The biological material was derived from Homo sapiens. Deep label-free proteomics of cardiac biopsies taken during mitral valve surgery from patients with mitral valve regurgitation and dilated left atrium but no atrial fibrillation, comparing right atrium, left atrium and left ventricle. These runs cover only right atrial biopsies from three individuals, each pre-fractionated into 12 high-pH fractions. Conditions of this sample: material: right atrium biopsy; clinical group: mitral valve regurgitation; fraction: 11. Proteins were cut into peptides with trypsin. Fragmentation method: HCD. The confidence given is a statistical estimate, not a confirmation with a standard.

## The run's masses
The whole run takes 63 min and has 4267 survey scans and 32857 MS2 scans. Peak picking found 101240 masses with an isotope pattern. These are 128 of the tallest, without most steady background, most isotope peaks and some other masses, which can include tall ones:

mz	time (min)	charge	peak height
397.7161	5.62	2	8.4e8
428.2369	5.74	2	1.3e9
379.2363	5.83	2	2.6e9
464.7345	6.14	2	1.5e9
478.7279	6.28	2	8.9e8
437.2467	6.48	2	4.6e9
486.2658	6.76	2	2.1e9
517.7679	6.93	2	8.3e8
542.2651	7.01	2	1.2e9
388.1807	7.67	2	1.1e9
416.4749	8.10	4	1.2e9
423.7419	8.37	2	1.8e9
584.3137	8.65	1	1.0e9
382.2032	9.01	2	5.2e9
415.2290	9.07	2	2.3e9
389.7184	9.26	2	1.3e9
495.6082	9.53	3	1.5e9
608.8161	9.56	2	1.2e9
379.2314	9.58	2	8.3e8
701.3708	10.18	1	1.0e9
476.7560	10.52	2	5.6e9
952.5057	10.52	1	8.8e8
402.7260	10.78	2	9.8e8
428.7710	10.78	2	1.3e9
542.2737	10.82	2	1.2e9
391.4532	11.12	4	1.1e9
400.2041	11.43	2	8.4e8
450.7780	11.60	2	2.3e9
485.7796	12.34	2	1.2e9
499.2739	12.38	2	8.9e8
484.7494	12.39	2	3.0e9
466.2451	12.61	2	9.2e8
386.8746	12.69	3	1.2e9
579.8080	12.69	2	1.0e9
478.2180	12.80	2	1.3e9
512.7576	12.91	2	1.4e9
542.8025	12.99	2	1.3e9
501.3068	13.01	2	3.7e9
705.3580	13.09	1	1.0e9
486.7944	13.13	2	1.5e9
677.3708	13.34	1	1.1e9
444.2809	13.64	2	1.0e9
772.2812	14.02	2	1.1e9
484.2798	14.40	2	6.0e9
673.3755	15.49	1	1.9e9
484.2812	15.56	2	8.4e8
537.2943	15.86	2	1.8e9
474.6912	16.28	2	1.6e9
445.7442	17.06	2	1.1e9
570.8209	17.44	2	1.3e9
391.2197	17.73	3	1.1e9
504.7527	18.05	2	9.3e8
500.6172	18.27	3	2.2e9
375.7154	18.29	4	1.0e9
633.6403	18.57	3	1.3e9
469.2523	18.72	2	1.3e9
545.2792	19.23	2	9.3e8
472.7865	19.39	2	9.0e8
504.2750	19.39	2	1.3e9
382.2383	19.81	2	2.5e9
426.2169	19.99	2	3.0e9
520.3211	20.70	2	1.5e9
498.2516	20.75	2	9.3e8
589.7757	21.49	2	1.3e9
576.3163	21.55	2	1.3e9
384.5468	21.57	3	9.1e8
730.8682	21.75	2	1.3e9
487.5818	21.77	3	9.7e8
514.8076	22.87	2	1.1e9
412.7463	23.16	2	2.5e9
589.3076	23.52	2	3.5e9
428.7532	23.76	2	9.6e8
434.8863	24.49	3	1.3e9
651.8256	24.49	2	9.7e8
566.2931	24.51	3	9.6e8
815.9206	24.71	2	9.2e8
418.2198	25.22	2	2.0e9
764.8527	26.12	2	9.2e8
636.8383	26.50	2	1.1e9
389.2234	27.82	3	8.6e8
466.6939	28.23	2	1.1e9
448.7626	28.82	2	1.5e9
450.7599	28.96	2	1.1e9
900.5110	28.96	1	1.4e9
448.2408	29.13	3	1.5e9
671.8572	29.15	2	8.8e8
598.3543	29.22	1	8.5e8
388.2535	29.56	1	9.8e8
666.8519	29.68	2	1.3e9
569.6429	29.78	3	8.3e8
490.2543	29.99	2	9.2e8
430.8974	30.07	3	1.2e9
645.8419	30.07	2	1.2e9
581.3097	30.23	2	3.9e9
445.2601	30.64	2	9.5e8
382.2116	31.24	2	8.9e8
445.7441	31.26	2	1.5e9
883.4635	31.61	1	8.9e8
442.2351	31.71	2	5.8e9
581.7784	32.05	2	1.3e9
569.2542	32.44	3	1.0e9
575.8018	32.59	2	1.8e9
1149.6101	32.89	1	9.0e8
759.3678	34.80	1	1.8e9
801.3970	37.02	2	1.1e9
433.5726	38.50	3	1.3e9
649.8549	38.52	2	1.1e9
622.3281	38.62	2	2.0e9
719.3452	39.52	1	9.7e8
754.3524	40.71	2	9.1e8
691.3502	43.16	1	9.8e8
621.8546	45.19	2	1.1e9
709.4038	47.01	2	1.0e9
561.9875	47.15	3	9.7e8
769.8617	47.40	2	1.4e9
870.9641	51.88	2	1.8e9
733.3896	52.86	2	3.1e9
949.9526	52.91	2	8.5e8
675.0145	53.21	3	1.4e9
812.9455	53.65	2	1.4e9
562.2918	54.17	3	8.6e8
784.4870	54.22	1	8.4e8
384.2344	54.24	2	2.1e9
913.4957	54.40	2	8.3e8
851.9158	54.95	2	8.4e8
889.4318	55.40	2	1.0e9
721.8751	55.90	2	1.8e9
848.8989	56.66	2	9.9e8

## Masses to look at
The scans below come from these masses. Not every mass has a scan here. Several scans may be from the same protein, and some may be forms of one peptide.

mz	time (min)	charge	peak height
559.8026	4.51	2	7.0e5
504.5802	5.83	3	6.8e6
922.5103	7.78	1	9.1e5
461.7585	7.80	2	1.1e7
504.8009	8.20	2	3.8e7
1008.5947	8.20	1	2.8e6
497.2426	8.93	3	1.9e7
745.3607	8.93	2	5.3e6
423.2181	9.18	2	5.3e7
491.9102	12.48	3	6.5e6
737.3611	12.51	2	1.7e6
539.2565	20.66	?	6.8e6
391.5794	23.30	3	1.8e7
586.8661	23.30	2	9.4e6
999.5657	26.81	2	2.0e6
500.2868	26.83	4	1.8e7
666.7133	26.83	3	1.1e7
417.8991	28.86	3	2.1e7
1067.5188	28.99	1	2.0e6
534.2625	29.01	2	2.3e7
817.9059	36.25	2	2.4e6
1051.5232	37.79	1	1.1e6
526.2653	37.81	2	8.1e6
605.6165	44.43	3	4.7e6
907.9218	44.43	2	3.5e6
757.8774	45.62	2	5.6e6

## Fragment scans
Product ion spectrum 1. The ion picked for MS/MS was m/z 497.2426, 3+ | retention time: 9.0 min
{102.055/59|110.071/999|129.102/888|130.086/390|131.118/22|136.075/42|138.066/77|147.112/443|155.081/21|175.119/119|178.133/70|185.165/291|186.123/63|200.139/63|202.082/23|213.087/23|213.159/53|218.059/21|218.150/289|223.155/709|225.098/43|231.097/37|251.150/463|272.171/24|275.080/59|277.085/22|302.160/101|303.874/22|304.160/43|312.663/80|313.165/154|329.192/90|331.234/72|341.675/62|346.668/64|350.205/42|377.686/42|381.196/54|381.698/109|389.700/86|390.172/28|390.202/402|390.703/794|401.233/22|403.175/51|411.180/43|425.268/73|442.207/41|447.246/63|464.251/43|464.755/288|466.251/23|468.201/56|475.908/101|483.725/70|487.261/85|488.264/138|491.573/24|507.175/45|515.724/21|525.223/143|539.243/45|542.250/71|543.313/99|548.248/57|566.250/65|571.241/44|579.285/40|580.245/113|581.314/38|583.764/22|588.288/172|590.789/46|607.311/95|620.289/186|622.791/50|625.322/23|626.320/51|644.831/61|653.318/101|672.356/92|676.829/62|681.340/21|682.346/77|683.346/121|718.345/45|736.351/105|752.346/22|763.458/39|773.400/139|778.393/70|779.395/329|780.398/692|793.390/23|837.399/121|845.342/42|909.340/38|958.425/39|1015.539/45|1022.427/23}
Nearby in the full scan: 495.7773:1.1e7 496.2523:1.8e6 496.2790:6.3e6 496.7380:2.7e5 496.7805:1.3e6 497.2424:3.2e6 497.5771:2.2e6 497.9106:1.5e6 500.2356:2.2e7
Matched peaks:
147.112  y1 +K
218.150  y2 +A
331.234  y3 +I
607.311  y5 +M(ox)E
304.160  y5++
736.351  y6 +E
837.399  y7 +T
620.289  y11++
676.829  y12++ +I
251.150  b2 +HI
411.180  b3 +C(cam)
468.201  b4 +G
525.223  b5 +G
653.318  b6 +K
377.686  b7++ +T
442.207  b8++ +E
515.724  b9++ +M(ox)
580.245  b10++ +E
129.102  y1-H2O
130.086  y1-NH3
200.139  y2-H2O
543.313  y5-CH4SO
672.356  y6-CH4SO
718.345  y6-H2O
773.400  y7-CH4SO
1015.539  y10-CH4SO
588.288  y11-CH4SO++
644.831  y12-CH4SO++
571.241  b10-H2O++
223.155  a2
625.322  a6
475.908  parent-CH4SO+++
275.080  int C(cam)GG
390.172  int M(ox)EI
403.175  int C(cam)GGK
507.175  int TEM(ox)E
102.055  immonium E
110.071  immonium H
Peptide candidates: {"HIC(cam)GGKTEM(ox)EIAK": 0.99}

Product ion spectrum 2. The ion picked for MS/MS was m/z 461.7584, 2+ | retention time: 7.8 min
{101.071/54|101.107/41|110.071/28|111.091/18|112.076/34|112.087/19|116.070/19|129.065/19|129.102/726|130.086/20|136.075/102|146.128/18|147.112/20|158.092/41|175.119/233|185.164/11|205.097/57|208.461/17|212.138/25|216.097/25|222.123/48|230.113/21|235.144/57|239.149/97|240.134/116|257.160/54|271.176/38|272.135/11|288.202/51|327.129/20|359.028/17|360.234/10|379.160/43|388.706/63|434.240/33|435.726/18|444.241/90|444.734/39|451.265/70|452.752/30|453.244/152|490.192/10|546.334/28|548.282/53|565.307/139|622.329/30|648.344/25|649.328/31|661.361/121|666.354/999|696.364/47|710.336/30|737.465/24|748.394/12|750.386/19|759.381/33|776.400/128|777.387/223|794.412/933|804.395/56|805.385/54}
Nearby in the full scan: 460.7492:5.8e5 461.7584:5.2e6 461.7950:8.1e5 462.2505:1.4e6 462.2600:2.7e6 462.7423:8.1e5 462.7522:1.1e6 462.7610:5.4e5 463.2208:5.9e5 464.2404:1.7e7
Matched peaks:
175.119  y1 +R
288.202  y2 +L
451.265  y3 +Y
565.307  y4 +N
666.354  y5 +T
794.412  y6 +Q
257.160  b2 +KQ
748.394  b6
158.092  y1-NH3
271.176  y2-NH3
434.240  y3-NH3
548.282  y4-NH3
648.344  y5-H2O
649.328  y5-NH3
776.400  y6-H2O
777.387  y6-NH3
388.706  y6-H2O++
239.149  b2-H2O
240.134  b2-NH3
101.107  a1
452.752  parent-H2O++
453.244  parent-NH3++
216.097  int TN
230.113  int QT
379.160  int TNY
101.071  immonium Q
112.087  immonium R-NH3
136.075  immonium Y
Peptide candidates: {"KQTNYLR": 0.99}

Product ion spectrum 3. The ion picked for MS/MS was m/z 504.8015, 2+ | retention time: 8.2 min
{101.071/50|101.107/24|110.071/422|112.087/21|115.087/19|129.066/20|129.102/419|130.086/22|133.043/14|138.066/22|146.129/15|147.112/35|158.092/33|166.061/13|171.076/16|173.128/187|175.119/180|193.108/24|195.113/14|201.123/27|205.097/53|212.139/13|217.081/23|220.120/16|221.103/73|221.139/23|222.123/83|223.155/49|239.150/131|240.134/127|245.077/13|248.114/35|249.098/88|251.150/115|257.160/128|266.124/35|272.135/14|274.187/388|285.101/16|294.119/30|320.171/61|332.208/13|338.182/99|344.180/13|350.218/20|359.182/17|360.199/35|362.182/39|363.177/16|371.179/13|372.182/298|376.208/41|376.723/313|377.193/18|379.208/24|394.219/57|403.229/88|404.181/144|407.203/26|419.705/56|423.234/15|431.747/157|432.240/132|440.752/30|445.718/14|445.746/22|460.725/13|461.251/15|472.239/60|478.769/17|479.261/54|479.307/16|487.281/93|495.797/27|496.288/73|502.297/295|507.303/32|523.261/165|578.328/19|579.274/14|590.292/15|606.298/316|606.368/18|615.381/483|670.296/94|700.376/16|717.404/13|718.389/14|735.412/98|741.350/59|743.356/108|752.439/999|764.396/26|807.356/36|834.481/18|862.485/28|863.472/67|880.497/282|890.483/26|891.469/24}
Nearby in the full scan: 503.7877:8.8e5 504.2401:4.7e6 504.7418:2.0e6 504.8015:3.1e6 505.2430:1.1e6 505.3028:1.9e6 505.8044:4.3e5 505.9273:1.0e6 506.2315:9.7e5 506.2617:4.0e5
Matched peaks:
175.119  y1 +R
274.187  y2 +V
403.229  y3 +E
502.297  y4 +V
615.381  y5 +L
752.439  y6 +H
376.723  y6++
880.497  y7 +Q
440.752  y7++
257.160  b2 +KQ
394.219  b3 +H
507.303  b4 +L
606.368  b5 +V
735.412  b6 +E
834.481  b7 +V
158.092  y1-NH3
862.485  y7-H2O
863.472  y7-NH3
431.747  y7-H2O++
432.240  y7-NH3++
239.150  b2-H2O
240.134  b2-NH3
376.208  b3-H2O
377.193  b3-NH3
717.404  b6-H2O
718.389  b6-NH3
101.107  a1
479.307  a4
495.797  parent-H2O++
496.288  parent-NH3++
223.155  int HL-CO
251.150  int HL
266.124  int QH
350.218  int HLV
379.208  int QHL
479.261  int HLVE
101.071  immonium Q
110.071  immonium H
112.087  immonium R-NH3
Peptide candidates: {"KQHLVEVR": 0.99}

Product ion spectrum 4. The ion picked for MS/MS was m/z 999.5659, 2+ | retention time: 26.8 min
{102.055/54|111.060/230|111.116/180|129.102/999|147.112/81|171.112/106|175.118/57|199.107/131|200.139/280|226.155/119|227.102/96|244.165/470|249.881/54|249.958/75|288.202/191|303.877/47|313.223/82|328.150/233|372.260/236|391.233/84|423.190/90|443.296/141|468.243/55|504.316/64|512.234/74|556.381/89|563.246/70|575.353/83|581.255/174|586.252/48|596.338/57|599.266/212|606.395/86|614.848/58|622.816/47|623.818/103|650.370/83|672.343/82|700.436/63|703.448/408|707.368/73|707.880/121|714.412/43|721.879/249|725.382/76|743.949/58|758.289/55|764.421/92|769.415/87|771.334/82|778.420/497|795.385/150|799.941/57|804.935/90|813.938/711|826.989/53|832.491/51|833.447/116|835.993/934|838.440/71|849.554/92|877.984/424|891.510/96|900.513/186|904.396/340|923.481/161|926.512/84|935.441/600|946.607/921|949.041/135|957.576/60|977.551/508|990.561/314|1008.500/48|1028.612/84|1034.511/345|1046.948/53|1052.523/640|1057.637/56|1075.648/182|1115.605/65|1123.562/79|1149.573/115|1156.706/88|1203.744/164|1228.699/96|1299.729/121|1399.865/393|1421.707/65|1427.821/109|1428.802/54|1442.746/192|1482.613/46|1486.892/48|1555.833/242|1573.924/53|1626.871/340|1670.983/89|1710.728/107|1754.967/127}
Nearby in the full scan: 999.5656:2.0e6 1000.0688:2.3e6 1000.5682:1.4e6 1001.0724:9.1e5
Matched peaks:
147.112  y1 +K
244.165  y2 +P
372.260  y3 +K
443.296  y4 +A
556.381  y5 +L
849.554  y8 +PPV
946.607  y9 +P
1075.648  y10 +E
1203.744  y11 +K
1399.865  y13 +PV
700.436  y13++
1486.892  y14 +S
743.949  y14++
1573.924  y15 +S
1670.983  y16 +P
835.993  y16++
900.513  y17++ +E
949.041  y18++ +P
199.107  b2 +TP
328.150  b3 +E
512.234  b5 +PS
599.266  b6 +S
795.385  b8 +PV
923.481  b9 +K
1052.523  b10 +E
1149.573  b11 +P
623.818  b12++ +P
672.343  b13++ +P
1442.746  b14 +V
721.879  b14++
1555.833  b15 +L
778.420  b15++
1626.871  b16 +A
813.938  b16++
1754.967  b17 +K
877.984  b17++
926.512  b18++ +P
129.102  y1-H2O
226.155  y2-H2O
1057.637  y10-H2O
826.989  y16-H2O++
891.510  y17-H2O++
581.255  b6-H2O
1034.511  b10-H2O
769.415  b15-H2O++
804.935  b16-H2O++
171.112  a2
990.561  parent-H2O++
200.139  int AK
227.102  int PE
313.223  int LAK
391.233  int PPPV
468.243  int PSSPV
504.316  int PPPVL
575.353  int PPPVLA
596.338  int PSSPVK
606.395  int PPVLAK
102.055  immonium E
Peptide candidates: {"TPEPSSPVKEPPPVLAKPK": 0.99}

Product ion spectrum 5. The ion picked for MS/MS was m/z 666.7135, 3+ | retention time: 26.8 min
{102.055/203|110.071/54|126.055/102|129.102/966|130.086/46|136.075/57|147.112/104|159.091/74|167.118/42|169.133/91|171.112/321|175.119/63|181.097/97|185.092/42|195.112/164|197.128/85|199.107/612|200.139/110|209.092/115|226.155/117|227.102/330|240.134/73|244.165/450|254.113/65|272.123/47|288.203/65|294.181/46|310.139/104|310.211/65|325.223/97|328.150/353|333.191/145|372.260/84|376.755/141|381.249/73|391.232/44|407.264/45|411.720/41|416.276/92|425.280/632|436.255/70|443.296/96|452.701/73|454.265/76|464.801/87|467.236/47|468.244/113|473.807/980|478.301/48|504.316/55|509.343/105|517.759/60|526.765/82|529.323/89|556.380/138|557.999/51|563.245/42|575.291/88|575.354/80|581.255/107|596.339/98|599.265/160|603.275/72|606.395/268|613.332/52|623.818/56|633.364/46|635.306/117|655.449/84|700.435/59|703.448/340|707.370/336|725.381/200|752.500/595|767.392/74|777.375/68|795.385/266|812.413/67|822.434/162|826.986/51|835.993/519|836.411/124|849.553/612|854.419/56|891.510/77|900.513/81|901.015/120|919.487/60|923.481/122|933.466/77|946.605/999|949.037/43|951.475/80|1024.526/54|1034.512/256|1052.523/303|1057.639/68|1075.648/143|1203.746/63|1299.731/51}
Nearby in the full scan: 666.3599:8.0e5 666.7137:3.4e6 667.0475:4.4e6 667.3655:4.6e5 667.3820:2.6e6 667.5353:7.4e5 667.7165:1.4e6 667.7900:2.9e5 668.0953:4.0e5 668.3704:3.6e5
Same neutral mass as scan 4, in a different charge state and at about the same time. Shared peaks include scan 4's y8, y9, y10, y11, y13++, y16++, y17++ and y18++.
Matched peaks:
147.112  y1 +K
244.165  y2 +P
372.260  y3 +K
443.296  y4 +A
556.380  y5 +L
655.449  y6 +V
752.500  y7 +P
376.755  y7++
849.553  y8 +P
425.280  y8++
946.605  y9 +P
473.807  y9++
1075.648  y10 +E
1203.746  y11 +K
700.435  y13++ +PV
835.993  y16++ +PSS
900.513  y17++ +E
949.037  y18++ +P
199.107  b2 +TP
328.150  b3 +E
599.265  b6 +PSS
795.385  b8 +PV
923.481  b9 +K
1052.523  b10 +E
526.765  b10++
575.291  b11++ +P
623.818  b12++ +P
129.102  y1-H2O
130.086  y1-NH3
226.155  y2-H2O
1057.639  y10-H2O
529.323  y10-H2O++
826.986  y16-H2O++
891.510  y17-H2O++
181.097  b2-H2O
310.139  b3-H2O
581.255  b6-H2O
777.375  b8-H2O
1034.512  b10-H2O
517.759  b10-H2O++
171.112  a2
767.392  a8
1024.526  a10
167.118  int PP-CO
169.133  int PV-CO
185.092  int PS
195.112  int PP
197.128  int PV
200.139  int AK
209.092  int PE-H2O
227.102  int PE
254.113  int PSS-H2O
272.123  int PSS
294.181  int PPV
310.211  int PVL
325.223  int PVK
381.249  int PVLA
391.232  int PPPV
407.264  int PPVL
454.265  int PVKE
468.244  int PSSPV
478.301  int PPVLA
504.316  int PPPVL
509.343  int PVLAK
575.354  int PPPVLA
596.339  int PSSPVK
606.395  int PPVLAK
102.055  immonium E
901.015  y17++ M+1
Peptide candidates: {"TPEPSSPVKEPPPVLAKPK": 0.99}

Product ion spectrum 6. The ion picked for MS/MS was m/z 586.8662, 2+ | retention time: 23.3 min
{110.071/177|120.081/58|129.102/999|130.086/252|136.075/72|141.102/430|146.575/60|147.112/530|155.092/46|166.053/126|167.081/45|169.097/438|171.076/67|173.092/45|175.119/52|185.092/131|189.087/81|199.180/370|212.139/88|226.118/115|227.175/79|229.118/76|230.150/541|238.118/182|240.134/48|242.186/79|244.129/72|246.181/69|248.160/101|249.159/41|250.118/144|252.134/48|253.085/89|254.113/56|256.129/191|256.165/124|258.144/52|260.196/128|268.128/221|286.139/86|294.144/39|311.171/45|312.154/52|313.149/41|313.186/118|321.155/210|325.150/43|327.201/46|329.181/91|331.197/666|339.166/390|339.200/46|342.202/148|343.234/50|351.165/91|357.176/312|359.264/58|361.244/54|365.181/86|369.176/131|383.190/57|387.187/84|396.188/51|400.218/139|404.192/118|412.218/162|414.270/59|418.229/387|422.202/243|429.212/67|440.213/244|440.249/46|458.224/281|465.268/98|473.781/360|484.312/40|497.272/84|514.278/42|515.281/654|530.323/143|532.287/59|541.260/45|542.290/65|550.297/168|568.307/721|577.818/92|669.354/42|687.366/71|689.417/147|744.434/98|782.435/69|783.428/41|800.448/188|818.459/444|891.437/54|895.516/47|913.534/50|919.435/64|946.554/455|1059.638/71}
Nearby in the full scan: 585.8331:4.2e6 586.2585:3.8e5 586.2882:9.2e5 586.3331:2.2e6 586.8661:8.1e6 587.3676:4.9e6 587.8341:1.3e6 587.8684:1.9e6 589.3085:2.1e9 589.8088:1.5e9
Matched peaks:
147.112  y1 +K
260.196  y2 +L
689.417  y6
818.459  y7 +E
946.554  y8 +K
473.781  y8++
1059.638  y9 +L
530.323  y9++
227.175  b2 +LL
484.312  b4 +KE
800.448  b7 +NTT
913.534  b8 +L
129.102  y1-H2O
130.086  y1-NH3
242.186  y2-H2O
465.268  y8-NH3++
782.435  b7-H2O
783.428  b7-NH3
895.516  b8-H2O
199.180  a2
Peptide candidates: {"LLKENTTLLK": 0.99}

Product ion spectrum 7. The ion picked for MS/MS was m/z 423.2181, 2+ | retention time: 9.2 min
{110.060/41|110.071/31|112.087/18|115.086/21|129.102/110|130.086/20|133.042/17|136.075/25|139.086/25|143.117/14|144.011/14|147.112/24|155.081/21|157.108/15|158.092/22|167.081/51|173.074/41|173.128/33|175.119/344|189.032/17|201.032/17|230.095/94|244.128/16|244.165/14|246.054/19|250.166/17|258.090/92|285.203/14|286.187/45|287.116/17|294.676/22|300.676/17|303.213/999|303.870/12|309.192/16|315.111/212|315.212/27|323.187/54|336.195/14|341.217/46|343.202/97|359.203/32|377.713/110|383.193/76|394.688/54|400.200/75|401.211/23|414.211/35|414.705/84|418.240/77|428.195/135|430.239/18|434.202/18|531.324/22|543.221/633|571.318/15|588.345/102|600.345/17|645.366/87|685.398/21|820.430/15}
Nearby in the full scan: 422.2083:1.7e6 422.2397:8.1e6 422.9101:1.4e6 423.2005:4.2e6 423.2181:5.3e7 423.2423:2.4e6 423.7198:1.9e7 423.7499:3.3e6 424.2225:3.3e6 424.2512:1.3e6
Matched peaks: none made
Peptide candidates: unassigned

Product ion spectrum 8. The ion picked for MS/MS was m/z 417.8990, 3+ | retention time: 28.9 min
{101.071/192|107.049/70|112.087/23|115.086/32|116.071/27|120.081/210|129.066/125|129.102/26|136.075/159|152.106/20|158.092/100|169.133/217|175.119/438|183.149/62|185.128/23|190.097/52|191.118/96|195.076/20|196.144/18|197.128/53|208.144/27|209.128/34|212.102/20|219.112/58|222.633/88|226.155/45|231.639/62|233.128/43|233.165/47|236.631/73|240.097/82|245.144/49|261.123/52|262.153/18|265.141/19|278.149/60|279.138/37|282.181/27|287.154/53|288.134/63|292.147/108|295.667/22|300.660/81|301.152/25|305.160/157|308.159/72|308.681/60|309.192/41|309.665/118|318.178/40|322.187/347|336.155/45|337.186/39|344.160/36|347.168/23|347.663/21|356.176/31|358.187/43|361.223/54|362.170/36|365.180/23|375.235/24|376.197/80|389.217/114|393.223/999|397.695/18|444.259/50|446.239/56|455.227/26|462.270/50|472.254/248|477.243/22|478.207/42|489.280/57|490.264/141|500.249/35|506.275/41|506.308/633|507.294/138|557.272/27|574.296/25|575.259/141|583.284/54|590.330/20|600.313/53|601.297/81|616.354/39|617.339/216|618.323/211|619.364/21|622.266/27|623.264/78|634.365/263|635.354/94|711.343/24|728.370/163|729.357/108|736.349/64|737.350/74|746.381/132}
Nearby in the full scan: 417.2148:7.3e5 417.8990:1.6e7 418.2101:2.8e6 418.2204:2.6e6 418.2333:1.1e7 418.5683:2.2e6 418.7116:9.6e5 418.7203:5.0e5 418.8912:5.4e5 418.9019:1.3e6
Matched peaks: none made
Peptide candidates: no reliable match

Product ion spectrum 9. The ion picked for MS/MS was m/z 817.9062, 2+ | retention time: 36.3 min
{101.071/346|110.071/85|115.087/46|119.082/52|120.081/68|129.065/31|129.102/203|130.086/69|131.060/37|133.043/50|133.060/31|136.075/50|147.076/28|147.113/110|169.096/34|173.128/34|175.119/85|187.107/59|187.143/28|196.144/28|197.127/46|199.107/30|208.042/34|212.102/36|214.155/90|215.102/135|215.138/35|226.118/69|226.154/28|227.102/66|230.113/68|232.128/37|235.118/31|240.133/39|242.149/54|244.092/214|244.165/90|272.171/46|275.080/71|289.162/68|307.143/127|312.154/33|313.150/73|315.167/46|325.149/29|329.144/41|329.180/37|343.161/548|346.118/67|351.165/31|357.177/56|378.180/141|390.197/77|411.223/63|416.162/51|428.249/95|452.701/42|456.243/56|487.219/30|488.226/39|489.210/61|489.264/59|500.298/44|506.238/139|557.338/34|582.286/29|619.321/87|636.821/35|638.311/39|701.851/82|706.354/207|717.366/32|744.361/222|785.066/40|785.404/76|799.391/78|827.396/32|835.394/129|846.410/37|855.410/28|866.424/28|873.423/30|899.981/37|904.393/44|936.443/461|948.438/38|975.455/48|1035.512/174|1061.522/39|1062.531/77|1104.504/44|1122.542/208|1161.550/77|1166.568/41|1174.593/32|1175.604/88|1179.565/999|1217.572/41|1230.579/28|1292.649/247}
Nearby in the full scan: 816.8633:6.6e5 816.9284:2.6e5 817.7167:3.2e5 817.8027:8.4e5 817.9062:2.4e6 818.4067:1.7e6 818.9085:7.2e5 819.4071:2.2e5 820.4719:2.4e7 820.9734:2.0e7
Matched peaks:
147.113  y1 +K
307.143  y2 +C(cam)
378.180  y3 +A
506.238  y4 +Q
619.321  y5 +I
706.354  y6 +S
835.394  y7 +E
936.443  y8 +T
1035.512  y9 +V
1122.542  y10 +S
1179.565  y11 +G
1292.649  y12 +I
215.102  b2 +VN(deam)
343.161  b3 +Q
456.243  b4 +I
129.102  y1-H2O
130.086  y1-NH3
488.226  y4-H2O
489.210  y4-NH3
1161.550  y11-H2O
638.311  y12-NH3++
701.851  y13-H2O++
325.149  b3-H2O
582.286  b6-H2O
187.107  a2
315.167  a3
428.249  a4
214.155  int QI-CO
242.149  int QI
244.092  int N(deam)Q
329.180  int SIQ
357.177  int N(deam)QI
101.071  immonium Q
133.043  immonium C(cam)
Peptide candidates: {"VN(deam)QIGSVTESIQAC(cam)K": 0.50, "VN(deam)QIGSVTESLQAC(cam)K": 0.50}

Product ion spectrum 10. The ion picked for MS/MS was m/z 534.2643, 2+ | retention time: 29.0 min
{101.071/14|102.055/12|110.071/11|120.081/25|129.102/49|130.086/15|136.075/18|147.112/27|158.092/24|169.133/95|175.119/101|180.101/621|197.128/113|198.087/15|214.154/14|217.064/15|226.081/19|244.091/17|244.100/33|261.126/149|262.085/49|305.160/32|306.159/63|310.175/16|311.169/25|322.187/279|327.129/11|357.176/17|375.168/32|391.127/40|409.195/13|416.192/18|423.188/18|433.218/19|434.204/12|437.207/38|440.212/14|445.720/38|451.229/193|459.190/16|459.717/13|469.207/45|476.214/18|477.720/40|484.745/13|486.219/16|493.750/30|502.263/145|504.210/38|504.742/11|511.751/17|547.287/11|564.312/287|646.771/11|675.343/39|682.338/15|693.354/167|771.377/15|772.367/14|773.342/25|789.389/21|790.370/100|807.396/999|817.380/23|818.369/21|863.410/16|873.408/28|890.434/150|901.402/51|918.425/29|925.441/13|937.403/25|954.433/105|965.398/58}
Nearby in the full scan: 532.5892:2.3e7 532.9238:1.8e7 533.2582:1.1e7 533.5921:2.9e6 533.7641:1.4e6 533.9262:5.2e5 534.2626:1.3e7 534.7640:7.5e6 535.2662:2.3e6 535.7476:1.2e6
Matched peaks:
175.119  y1 +R
322.187  y2 +F
451.229  y3 +E
564.312  y4 +I
693.354  y5 +E
807.396  y6 +N
954.433  y7 +M(ox)
477.720  y7++
261.126  b2 +LM(ox)
375.168  b3 +N
504.210  b4 +E
158.092  y1-NH3
305.160  y2-NH3
433.218  y3-H2O
434.204  y3-NH3
547.287  y4-NH3
675.343  y5-H2O
789.389  y6-H2O
790.370  y6-NH3
890.434  y7-CH4SO
937.403  y7-NH3
445.720  y7-CH4SO++
469.207  y7-NH3++
197.128  b2-CH4SO
311.169  b3-CH4SO
440.212  b4-CH4SO
682.338  b6-CH4SO
476.214  a4
502.263  parent-CH4SO++
226.081  int NE-H2O
244.091  int NE
262.085  int M(ox)N
357.176  int NEI
391.127  int M(ox)NE
486.219  int NEIE
102.055  immonium E
120.081  immonium F
Peptide candidates: {"LM(ox)NEIEFR": 0.99}

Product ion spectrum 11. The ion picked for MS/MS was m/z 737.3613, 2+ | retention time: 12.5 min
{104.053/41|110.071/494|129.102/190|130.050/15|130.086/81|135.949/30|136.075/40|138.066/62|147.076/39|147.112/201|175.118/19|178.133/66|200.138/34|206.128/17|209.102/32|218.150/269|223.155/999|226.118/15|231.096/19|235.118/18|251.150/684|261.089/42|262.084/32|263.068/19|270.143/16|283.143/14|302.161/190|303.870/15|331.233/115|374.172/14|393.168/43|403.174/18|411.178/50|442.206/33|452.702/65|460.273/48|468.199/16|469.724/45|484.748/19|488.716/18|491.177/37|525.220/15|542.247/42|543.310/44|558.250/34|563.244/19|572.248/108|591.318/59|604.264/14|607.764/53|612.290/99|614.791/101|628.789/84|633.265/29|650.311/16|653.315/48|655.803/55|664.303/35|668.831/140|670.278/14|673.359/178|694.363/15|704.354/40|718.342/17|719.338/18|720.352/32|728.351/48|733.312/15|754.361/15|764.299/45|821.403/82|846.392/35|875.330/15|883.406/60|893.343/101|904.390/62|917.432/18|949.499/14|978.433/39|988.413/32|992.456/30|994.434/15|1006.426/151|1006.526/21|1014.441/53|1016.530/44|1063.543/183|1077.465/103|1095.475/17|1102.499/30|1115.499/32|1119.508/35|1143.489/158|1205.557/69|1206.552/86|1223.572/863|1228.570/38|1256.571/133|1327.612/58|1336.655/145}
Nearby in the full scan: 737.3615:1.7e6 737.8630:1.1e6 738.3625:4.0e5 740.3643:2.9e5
Against scan 1, this peptide measures about 16.00 Da lighter. Recurring here: scan 1's b3, b4, b5, b6, b8++, y1, y2 and y3. Shifted by that mass, divided by the ion's charge: that scan's b10++ to 572.248, y5 to 591.318, y6 to 720.352, y7 to 821.403, y11++ to 612.290.
Matched peaks:
147.112  y1 +K
218.150  y2 +A
331.233  y3 +I
460.273  y4 +E
591.318  y5 +M
720.352  y6 +E
821.403  y7 +T
949.499  y8 +K
1006.526  y9 +G
1063.543  y10 +G
1223.572  y11 +C(cam)
612.290  y11++
1336.655  y12 +I
668.831  y12++
251.150  b2 +HI
411.178  b3 +C(cam)
468.199  b4 +G
525.220  b5 +G
653.315  b6 +K
754.361  b7 +T
883.406  b8 +E
442.206  b8++
1014.441  b9 +M
1143.489  b10 +E
572.248  b10++
1256.571  b11 +I
628.789  b11++
1327.612  b12 +A
664.303  b12++
129.102  y1-H2O
130.086  y1-NH3
200.138  y2-H2O
1205.557  y11-H2O
1206.552  y11-NH3
393.168  b3-H2O
563.244  b10-H2O++
223.155  a2
1115.499  a10
1228.570  a11
728.351  parent-H2O++
231.096  int TE
261.089  int EM
374.172  int MEI
403.174  int C(cam)GGK
491.177  int TEME
104.053  immonium M
110.071  immonium H
Peptide candidates: {"HIC(cam)GGKTEMEIAK": 0.99}

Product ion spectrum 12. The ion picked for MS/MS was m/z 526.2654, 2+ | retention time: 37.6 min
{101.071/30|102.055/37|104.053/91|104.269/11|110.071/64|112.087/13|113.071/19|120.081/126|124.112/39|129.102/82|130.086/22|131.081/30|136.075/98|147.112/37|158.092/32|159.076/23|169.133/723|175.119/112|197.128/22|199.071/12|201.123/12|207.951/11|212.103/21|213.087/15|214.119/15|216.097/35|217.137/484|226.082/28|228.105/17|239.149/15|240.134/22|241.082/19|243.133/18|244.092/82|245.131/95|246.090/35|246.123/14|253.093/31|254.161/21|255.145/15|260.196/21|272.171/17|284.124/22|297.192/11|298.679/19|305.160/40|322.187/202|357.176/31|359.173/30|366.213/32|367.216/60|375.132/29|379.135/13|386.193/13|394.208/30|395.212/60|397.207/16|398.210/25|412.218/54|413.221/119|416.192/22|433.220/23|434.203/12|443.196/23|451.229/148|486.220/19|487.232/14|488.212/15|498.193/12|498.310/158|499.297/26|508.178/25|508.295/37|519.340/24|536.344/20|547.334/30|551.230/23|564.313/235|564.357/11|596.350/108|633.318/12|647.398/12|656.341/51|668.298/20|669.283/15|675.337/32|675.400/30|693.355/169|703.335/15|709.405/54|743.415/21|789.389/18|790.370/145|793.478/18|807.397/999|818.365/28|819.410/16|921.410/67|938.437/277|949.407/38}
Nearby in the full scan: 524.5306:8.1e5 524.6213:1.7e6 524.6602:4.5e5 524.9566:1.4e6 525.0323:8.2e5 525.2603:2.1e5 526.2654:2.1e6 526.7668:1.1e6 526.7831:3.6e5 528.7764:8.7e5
Against scan 10, the neutral mass is about 16.00 Da lighter. Shared peaks include that scan's y1, y2, y3, y4, y5 and y6. Moved by the same mass: scan 10's b2 to 245.131, b3 to 359.173, b4 to 488.212, y7 to 938.437.
Matched peaks:
175.119  y1 +R
322.187  y2 +F
451.229  y3 +E
564.313  y4 +I
693.355  y5 +E
807.397  y6 +N
938.437  y7 +M
245.131  b2 +LM
359.173  b3 +N
488.212  b4 +E
158.092  y1-NH3
305.160  y2-NH3
433.220  y3-H2O
434.203  y3-NH3
789.389  y6-H2O
790.370  y6-NH3
921.410  y7-NH3
217.137  a2
216.097  int NE-CO
226.082  int NE-H2O
243.133  int EI
244.092  int NE
246.090  int MN
357.176  int NEI
375.132  int MNE
486.220  int NEIE
102.055  immonium E
104.053  immonium M
112.087  immonium R-NH3
120.081  immonium F
Peptide candidates: {"LMNEIEFR": 0.99}

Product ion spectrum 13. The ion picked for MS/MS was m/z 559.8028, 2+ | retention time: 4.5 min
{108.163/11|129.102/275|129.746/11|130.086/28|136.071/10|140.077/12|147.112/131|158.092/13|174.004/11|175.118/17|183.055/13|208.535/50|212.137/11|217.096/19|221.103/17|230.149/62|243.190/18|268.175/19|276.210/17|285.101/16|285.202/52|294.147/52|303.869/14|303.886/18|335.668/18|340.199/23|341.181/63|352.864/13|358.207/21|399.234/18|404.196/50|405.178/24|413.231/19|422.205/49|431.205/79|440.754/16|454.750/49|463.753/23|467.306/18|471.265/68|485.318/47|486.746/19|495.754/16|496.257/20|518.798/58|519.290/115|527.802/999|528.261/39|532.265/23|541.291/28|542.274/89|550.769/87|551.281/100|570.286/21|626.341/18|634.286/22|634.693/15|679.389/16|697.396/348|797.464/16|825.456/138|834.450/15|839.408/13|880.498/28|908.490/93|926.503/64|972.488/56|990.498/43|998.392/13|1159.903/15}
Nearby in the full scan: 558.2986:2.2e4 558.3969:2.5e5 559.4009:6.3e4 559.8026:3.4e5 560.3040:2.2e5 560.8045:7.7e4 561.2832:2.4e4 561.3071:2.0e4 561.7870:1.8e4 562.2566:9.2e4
Matched peaks:
147.112  y1 +K
294.147  y2 +M(ox)
422.205  y3 +Q
634.286  y5 +PD
990.498  y8 +RLS
495.754  y8++
285.202  b2 +KR
485.318  b4 +LS
697.396  b6 +PD
825.456  b7 +Q
413.231  b7++
972.488  b8 +M(ox)
486.746  b8++
129.102  y1-H2O
130.086  y1-NH3
230.149  y2-CH4SO
358.207  y3-CH4SO
404.196  y3-H2O
405.178  y3-NH3
570.286  y5-CH4SO
926.503  y8-CH4SO
463.753  y8-CH4SO++
268.175  b2-NH3
467.306  b4-H2O
679.389  b6-H2O
340.199  b6-H2O++
908.490  b8-CH4SO
797.464  a7
527.802  parent-CH4SO++
496.257  y8++ M+1
Peptide candidates: {"KRLSPDQM(ox)K": 0.99}

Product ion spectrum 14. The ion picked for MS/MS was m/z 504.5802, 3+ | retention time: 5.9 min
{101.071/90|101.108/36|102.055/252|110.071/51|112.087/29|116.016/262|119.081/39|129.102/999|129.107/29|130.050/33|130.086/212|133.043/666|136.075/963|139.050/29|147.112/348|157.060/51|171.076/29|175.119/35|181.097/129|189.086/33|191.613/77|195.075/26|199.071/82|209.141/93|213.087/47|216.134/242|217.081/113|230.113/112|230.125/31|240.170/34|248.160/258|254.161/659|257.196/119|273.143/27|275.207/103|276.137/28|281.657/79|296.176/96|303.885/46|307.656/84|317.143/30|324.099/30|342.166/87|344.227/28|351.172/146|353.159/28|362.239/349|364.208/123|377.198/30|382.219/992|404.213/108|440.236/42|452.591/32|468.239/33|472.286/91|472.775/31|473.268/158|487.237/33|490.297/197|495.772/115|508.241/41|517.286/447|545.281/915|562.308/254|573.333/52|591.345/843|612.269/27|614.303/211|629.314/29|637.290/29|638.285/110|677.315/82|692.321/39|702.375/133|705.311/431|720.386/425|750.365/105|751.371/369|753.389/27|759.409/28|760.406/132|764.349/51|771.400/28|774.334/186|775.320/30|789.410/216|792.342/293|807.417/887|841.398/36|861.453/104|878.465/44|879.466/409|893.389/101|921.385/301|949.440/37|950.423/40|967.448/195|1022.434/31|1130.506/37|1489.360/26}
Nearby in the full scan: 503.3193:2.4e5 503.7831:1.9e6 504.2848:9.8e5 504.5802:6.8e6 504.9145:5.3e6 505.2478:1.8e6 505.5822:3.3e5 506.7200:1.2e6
Matched peaks:
147.112  y1 +K
275.207  y2 +K
362.239  y3 +S
490.297  y4 +Q
591.345  y5 +T
296.176  y5++
720.386  y6 +E
807.417  y7 +S
404.213  y7++
967.448  y8 +C(cam)
1130.506  y9 +Y
254.161  b2 +RP
382.219  b3 +Q
191.613  b3++
545.281  b4 +Y
273.143  b4++
705.311  b5 +C(cam)
353.159  b5++
792.342  b6 +S
921.385  b7 +E
1022.434  b8 +T
129.102  y1-H2O
130.086  y1-NH3
257.196  y2-H2O
344.227  y3-H2O
472.286  y4-H2O
473.268  y4-NH3
573.333  y5-H2O
702.375  y6-H2O
789.410  y7-H2O
949.440  y8-H2O
950.423  y8-NH3
364.208  b3-H2O
774.334  b6-H2O
775.320  b6-NH3
517.286  a4
677.315  a5
764.349  a6
893.389  a7
189.086  int SE-CO
199.071  int SE-H2O
216.134  int SK
217.081  int SE
230.113  int TQ
317.143  int TQS
324.099  int YC(cam)
101.071  immonium Q
101.108  immonium K
102.055  immonium E
112.087  immonium R-NH3
133.043  immonium C(cam)
136.075  immonium Y
Peptide candidates: {"RPQYC(cam)SETQSKK": 0.99}

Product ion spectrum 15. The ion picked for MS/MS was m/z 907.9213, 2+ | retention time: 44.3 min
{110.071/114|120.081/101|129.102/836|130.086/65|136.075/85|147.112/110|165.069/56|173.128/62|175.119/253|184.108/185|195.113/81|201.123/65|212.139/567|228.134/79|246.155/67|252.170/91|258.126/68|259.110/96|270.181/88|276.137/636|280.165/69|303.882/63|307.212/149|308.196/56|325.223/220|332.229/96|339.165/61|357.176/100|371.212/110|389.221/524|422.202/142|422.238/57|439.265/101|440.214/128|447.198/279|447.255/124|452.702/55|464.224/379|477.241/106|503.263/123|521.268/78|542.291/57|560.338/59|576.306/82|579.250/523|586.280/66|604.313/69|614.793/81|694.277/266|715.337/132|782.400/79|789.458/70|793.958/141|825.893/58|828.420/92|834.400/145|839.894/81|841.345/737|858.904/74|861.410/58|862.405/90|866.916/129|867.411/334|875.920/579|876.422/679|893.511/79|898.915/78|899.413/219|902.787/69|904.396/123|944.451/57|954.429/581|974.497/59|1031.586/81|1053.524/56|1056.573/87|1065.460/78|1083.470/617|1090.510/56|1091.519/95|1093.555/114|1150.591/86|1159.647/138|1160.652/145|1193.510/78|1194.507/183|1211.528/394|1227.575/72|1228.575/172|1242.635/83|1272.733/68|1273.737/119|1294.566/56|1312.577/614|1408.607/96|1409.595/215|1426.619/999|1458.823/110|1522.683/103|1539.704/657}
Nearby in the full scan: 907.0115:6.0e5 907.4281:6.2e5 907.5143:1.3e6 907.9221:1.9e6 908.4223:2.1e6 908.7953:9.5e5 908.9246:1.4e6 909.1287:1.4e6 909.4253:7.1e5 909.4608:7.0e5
Matched peaks:
175.119  y1 +R
246.155  y2 +A
464.224  y3 +W(diox)
579.250  y4 +D
694.277  y5 +D
841.345  y6 +F
954.429  y7 +I
1083.470  y8 +E
1211.528  y9 +Q
1312.577  y10 +T
1426.619  y11 +N
1539.704  y12 +L
834.400  y13++ +K
276.137  b2 +M(ox)K
389.221  b3 +L
503.263  b4 +N
604.313  b5 +T
861.410  b7 +QE
974.497  b8 +I
447.198  y3-NH3
1065.460  y8-H2O
1193.510  y9-H2O
1194.507  y9-NH3
1294.566  y10-H2O
1408.607  y11-H2O
1409.595  y11-NH3
1522.683  y12-NH3
825.893  y13-NH3++
212.139  b2-CH4SO
258.126  b2-H2O
259.110  b2-NH3
325.223  b3-CH4SO
371.212  b3-H2O
439.265  b4-CH4SO
715.337  b6-NH3
422.202  b7-H2O++
875.920  parent-CH4SO++
898.915  parent-H2O++
899.413  parent-NH3++
228.134  int LN
120.081  immonium F
876.422  parent-CH4SO++ M+1
Peptide candidates: {"M(ox)KLNTQEIFDDW(diox)AR": 0.90}

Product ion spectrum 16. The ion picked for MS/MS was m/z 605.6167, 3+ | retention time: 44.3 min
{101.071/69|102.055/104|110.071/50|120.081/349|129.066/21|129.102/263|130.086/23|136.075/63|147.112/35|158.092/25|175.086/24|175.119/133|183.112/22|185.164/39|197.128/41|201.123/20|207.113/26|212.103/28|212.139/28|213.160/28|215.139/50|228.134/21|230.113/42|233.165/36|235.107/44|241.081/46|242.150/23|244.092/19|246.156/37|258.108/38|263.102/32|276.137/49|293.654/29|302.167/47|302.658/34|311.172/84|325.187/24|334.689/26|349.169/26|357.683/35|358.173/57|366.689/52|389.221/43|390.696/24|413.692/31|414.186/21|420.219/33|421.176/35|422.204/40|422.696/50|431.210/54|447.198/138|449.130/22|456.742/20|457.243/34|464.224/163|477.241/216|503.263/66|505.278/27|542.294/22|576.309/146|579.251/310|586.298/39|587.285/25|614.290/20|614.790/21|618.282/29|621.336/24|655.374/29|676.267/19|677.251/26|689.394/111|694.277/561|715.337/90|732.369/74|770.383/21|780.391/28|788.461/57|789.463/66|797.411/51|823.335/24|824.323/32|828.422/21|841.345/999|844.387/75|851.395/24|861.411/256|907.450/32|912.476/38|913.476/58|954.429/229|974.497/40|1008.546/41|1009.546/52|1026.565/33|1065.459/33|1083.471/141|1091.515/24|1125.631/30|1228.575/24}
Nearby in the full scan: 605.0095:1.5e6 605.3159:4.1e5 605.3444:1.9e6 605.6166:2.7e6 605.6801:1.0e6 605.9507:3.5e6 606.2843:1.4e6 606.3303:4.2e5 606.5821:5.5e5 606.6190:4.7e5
Same neutral mass as scan 15, in a different charge state and at about the same time. Recurring here: scan 15's y1, y2, y3, y4, y5, y6, y7 and y8.
Matched peaks:
175.119  y1 +R
246.156  y2 +A
464.224  y3 +W(diox)
579.251  y4 +D
694.277  y5 +D
841.345  y6 +F
421.176  y6++
954.429  y7 +I
1083.471  y8 +E
276.137  b2 +M(ox)K
389.221  b3 +L
503.263  b4 +N
302.658  b5++ +T
732.369  b6 +Q
366.689  b6++
861.411  b7 +E
431.210  b7++
974.497  b8 +I
158.092  y1-NH3
447.198  y3-NH3
676.267  y5-H2O
677.251  y5-NH3
823.335  y6-H2O
824.323  y6-NH3
1065.459  y8-H2O
212.139  b2-CH4SO
586.298  b5-H2O
587.285  b5-NH3
293.654  b5-H2O++
715.337  b6-NH3
357.683  b6-H2O++
358.173  b6-NH3++
797.411  b7-CH4SO
844.387  b7-NH3
422.204  b7-H2O++
422.696  b7-NH3++
212.103  int TQ-H2O
228.134  int LN
230.113  int TQ
235.107  int FD-CO
258.108  int QE
263.102  int FD
449.130  int DDW(diox)
457.243  int LNTQ
101.071  immonium Q
102.055  immonium E
120.081  immonium F
Peptide candidates: {"M(ox)KLNTQEIFDDW(diox)AR": 0.90}

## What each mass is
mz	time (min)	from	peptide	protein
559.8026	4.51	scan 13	KRLSPDQM(ox)K	MYPN
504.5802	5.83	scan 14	RPQYC(cam)SETQSKK	MYPN
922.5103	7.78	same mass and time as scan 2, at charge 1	KQTNYLR	DYNC1H1
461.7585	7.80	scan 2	KQTNYLR	DYNC1H1
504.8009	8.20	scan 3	KQHLVEVR	DYNC1H1
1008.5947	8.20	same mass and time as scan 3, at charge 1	KQHLVEVR	DYNC1H1
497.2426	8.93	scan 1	HIC(cam)GGKTEM(ox)EIAK	LMOD1
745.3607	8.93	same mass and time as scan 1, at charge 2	HIC(cam)GGKTEM(ox)EIAK	LMOD1
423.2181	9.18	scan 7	unknown	-
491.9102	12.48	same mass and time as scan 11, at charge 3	HIC(cam)GGKTEMEIAK	LMOD1
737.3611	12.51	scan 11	HIC(cam)GGKTEMEIAK	LMOD1
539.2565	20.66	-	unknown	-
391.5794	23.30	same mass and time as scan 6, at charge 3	LLKENTTLLK	LMOD1
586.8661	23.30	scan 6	LLKENTTLLK	LMOD1
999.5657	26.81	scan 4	TPEPSSPVKEPPPVLAKPK	MYPN
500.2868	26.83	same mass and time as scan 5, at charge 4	TPEPSSPVKEPPPVLAKPK	MYPN
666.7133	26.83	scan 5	TPEPSSPVKEPPPVLAKPK	MYPN
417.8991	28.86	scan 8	unknown	-
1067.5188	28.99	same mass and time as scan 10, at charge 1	LM(ox)NEIEFR	MYPN
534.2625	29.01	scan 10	LM(ox)NEIEFR	MYPN
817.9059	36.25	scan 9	VN(deam)QIGSVTESIQAC(cam)K (I or L uncertain)	ENO1 (or a close relative)
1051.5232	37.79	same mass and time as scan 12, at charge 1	LMNEIEFR	MYPN
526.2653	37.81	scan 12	LMNEIEFR	MYPN
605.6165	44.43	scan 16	M(ox)KLNTQEIFDDW(diox)AR	DYNC1H1
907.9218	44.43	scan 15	M(ox)KLNTQEIFDDW(diox)AR	DYNC1H1
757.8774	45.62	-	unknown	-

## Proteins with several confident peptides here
- Scans 1, 6 and 11: 2 peptides of Leiomodin-1 (LMOD1, P29536). These scans cover residues 427-449 of its 600 residues.
- Scans 2, 3, 15 and 16: 3 peptides of Cytoplasmic dynein 1 heavy chain 1 (DYNC1H1, Q14204). These scans cover residues 691-704, 3301-3308 and 4443-4449 of its 4646 residues.
- Scans 4, 5, 10, 12, 13 and 14: 4 peptides of Myopalladin (MYPN, Q86TC9). These scans cover residues 98-106, 137-148, 639-657 and 912-919 of its 1320 residues.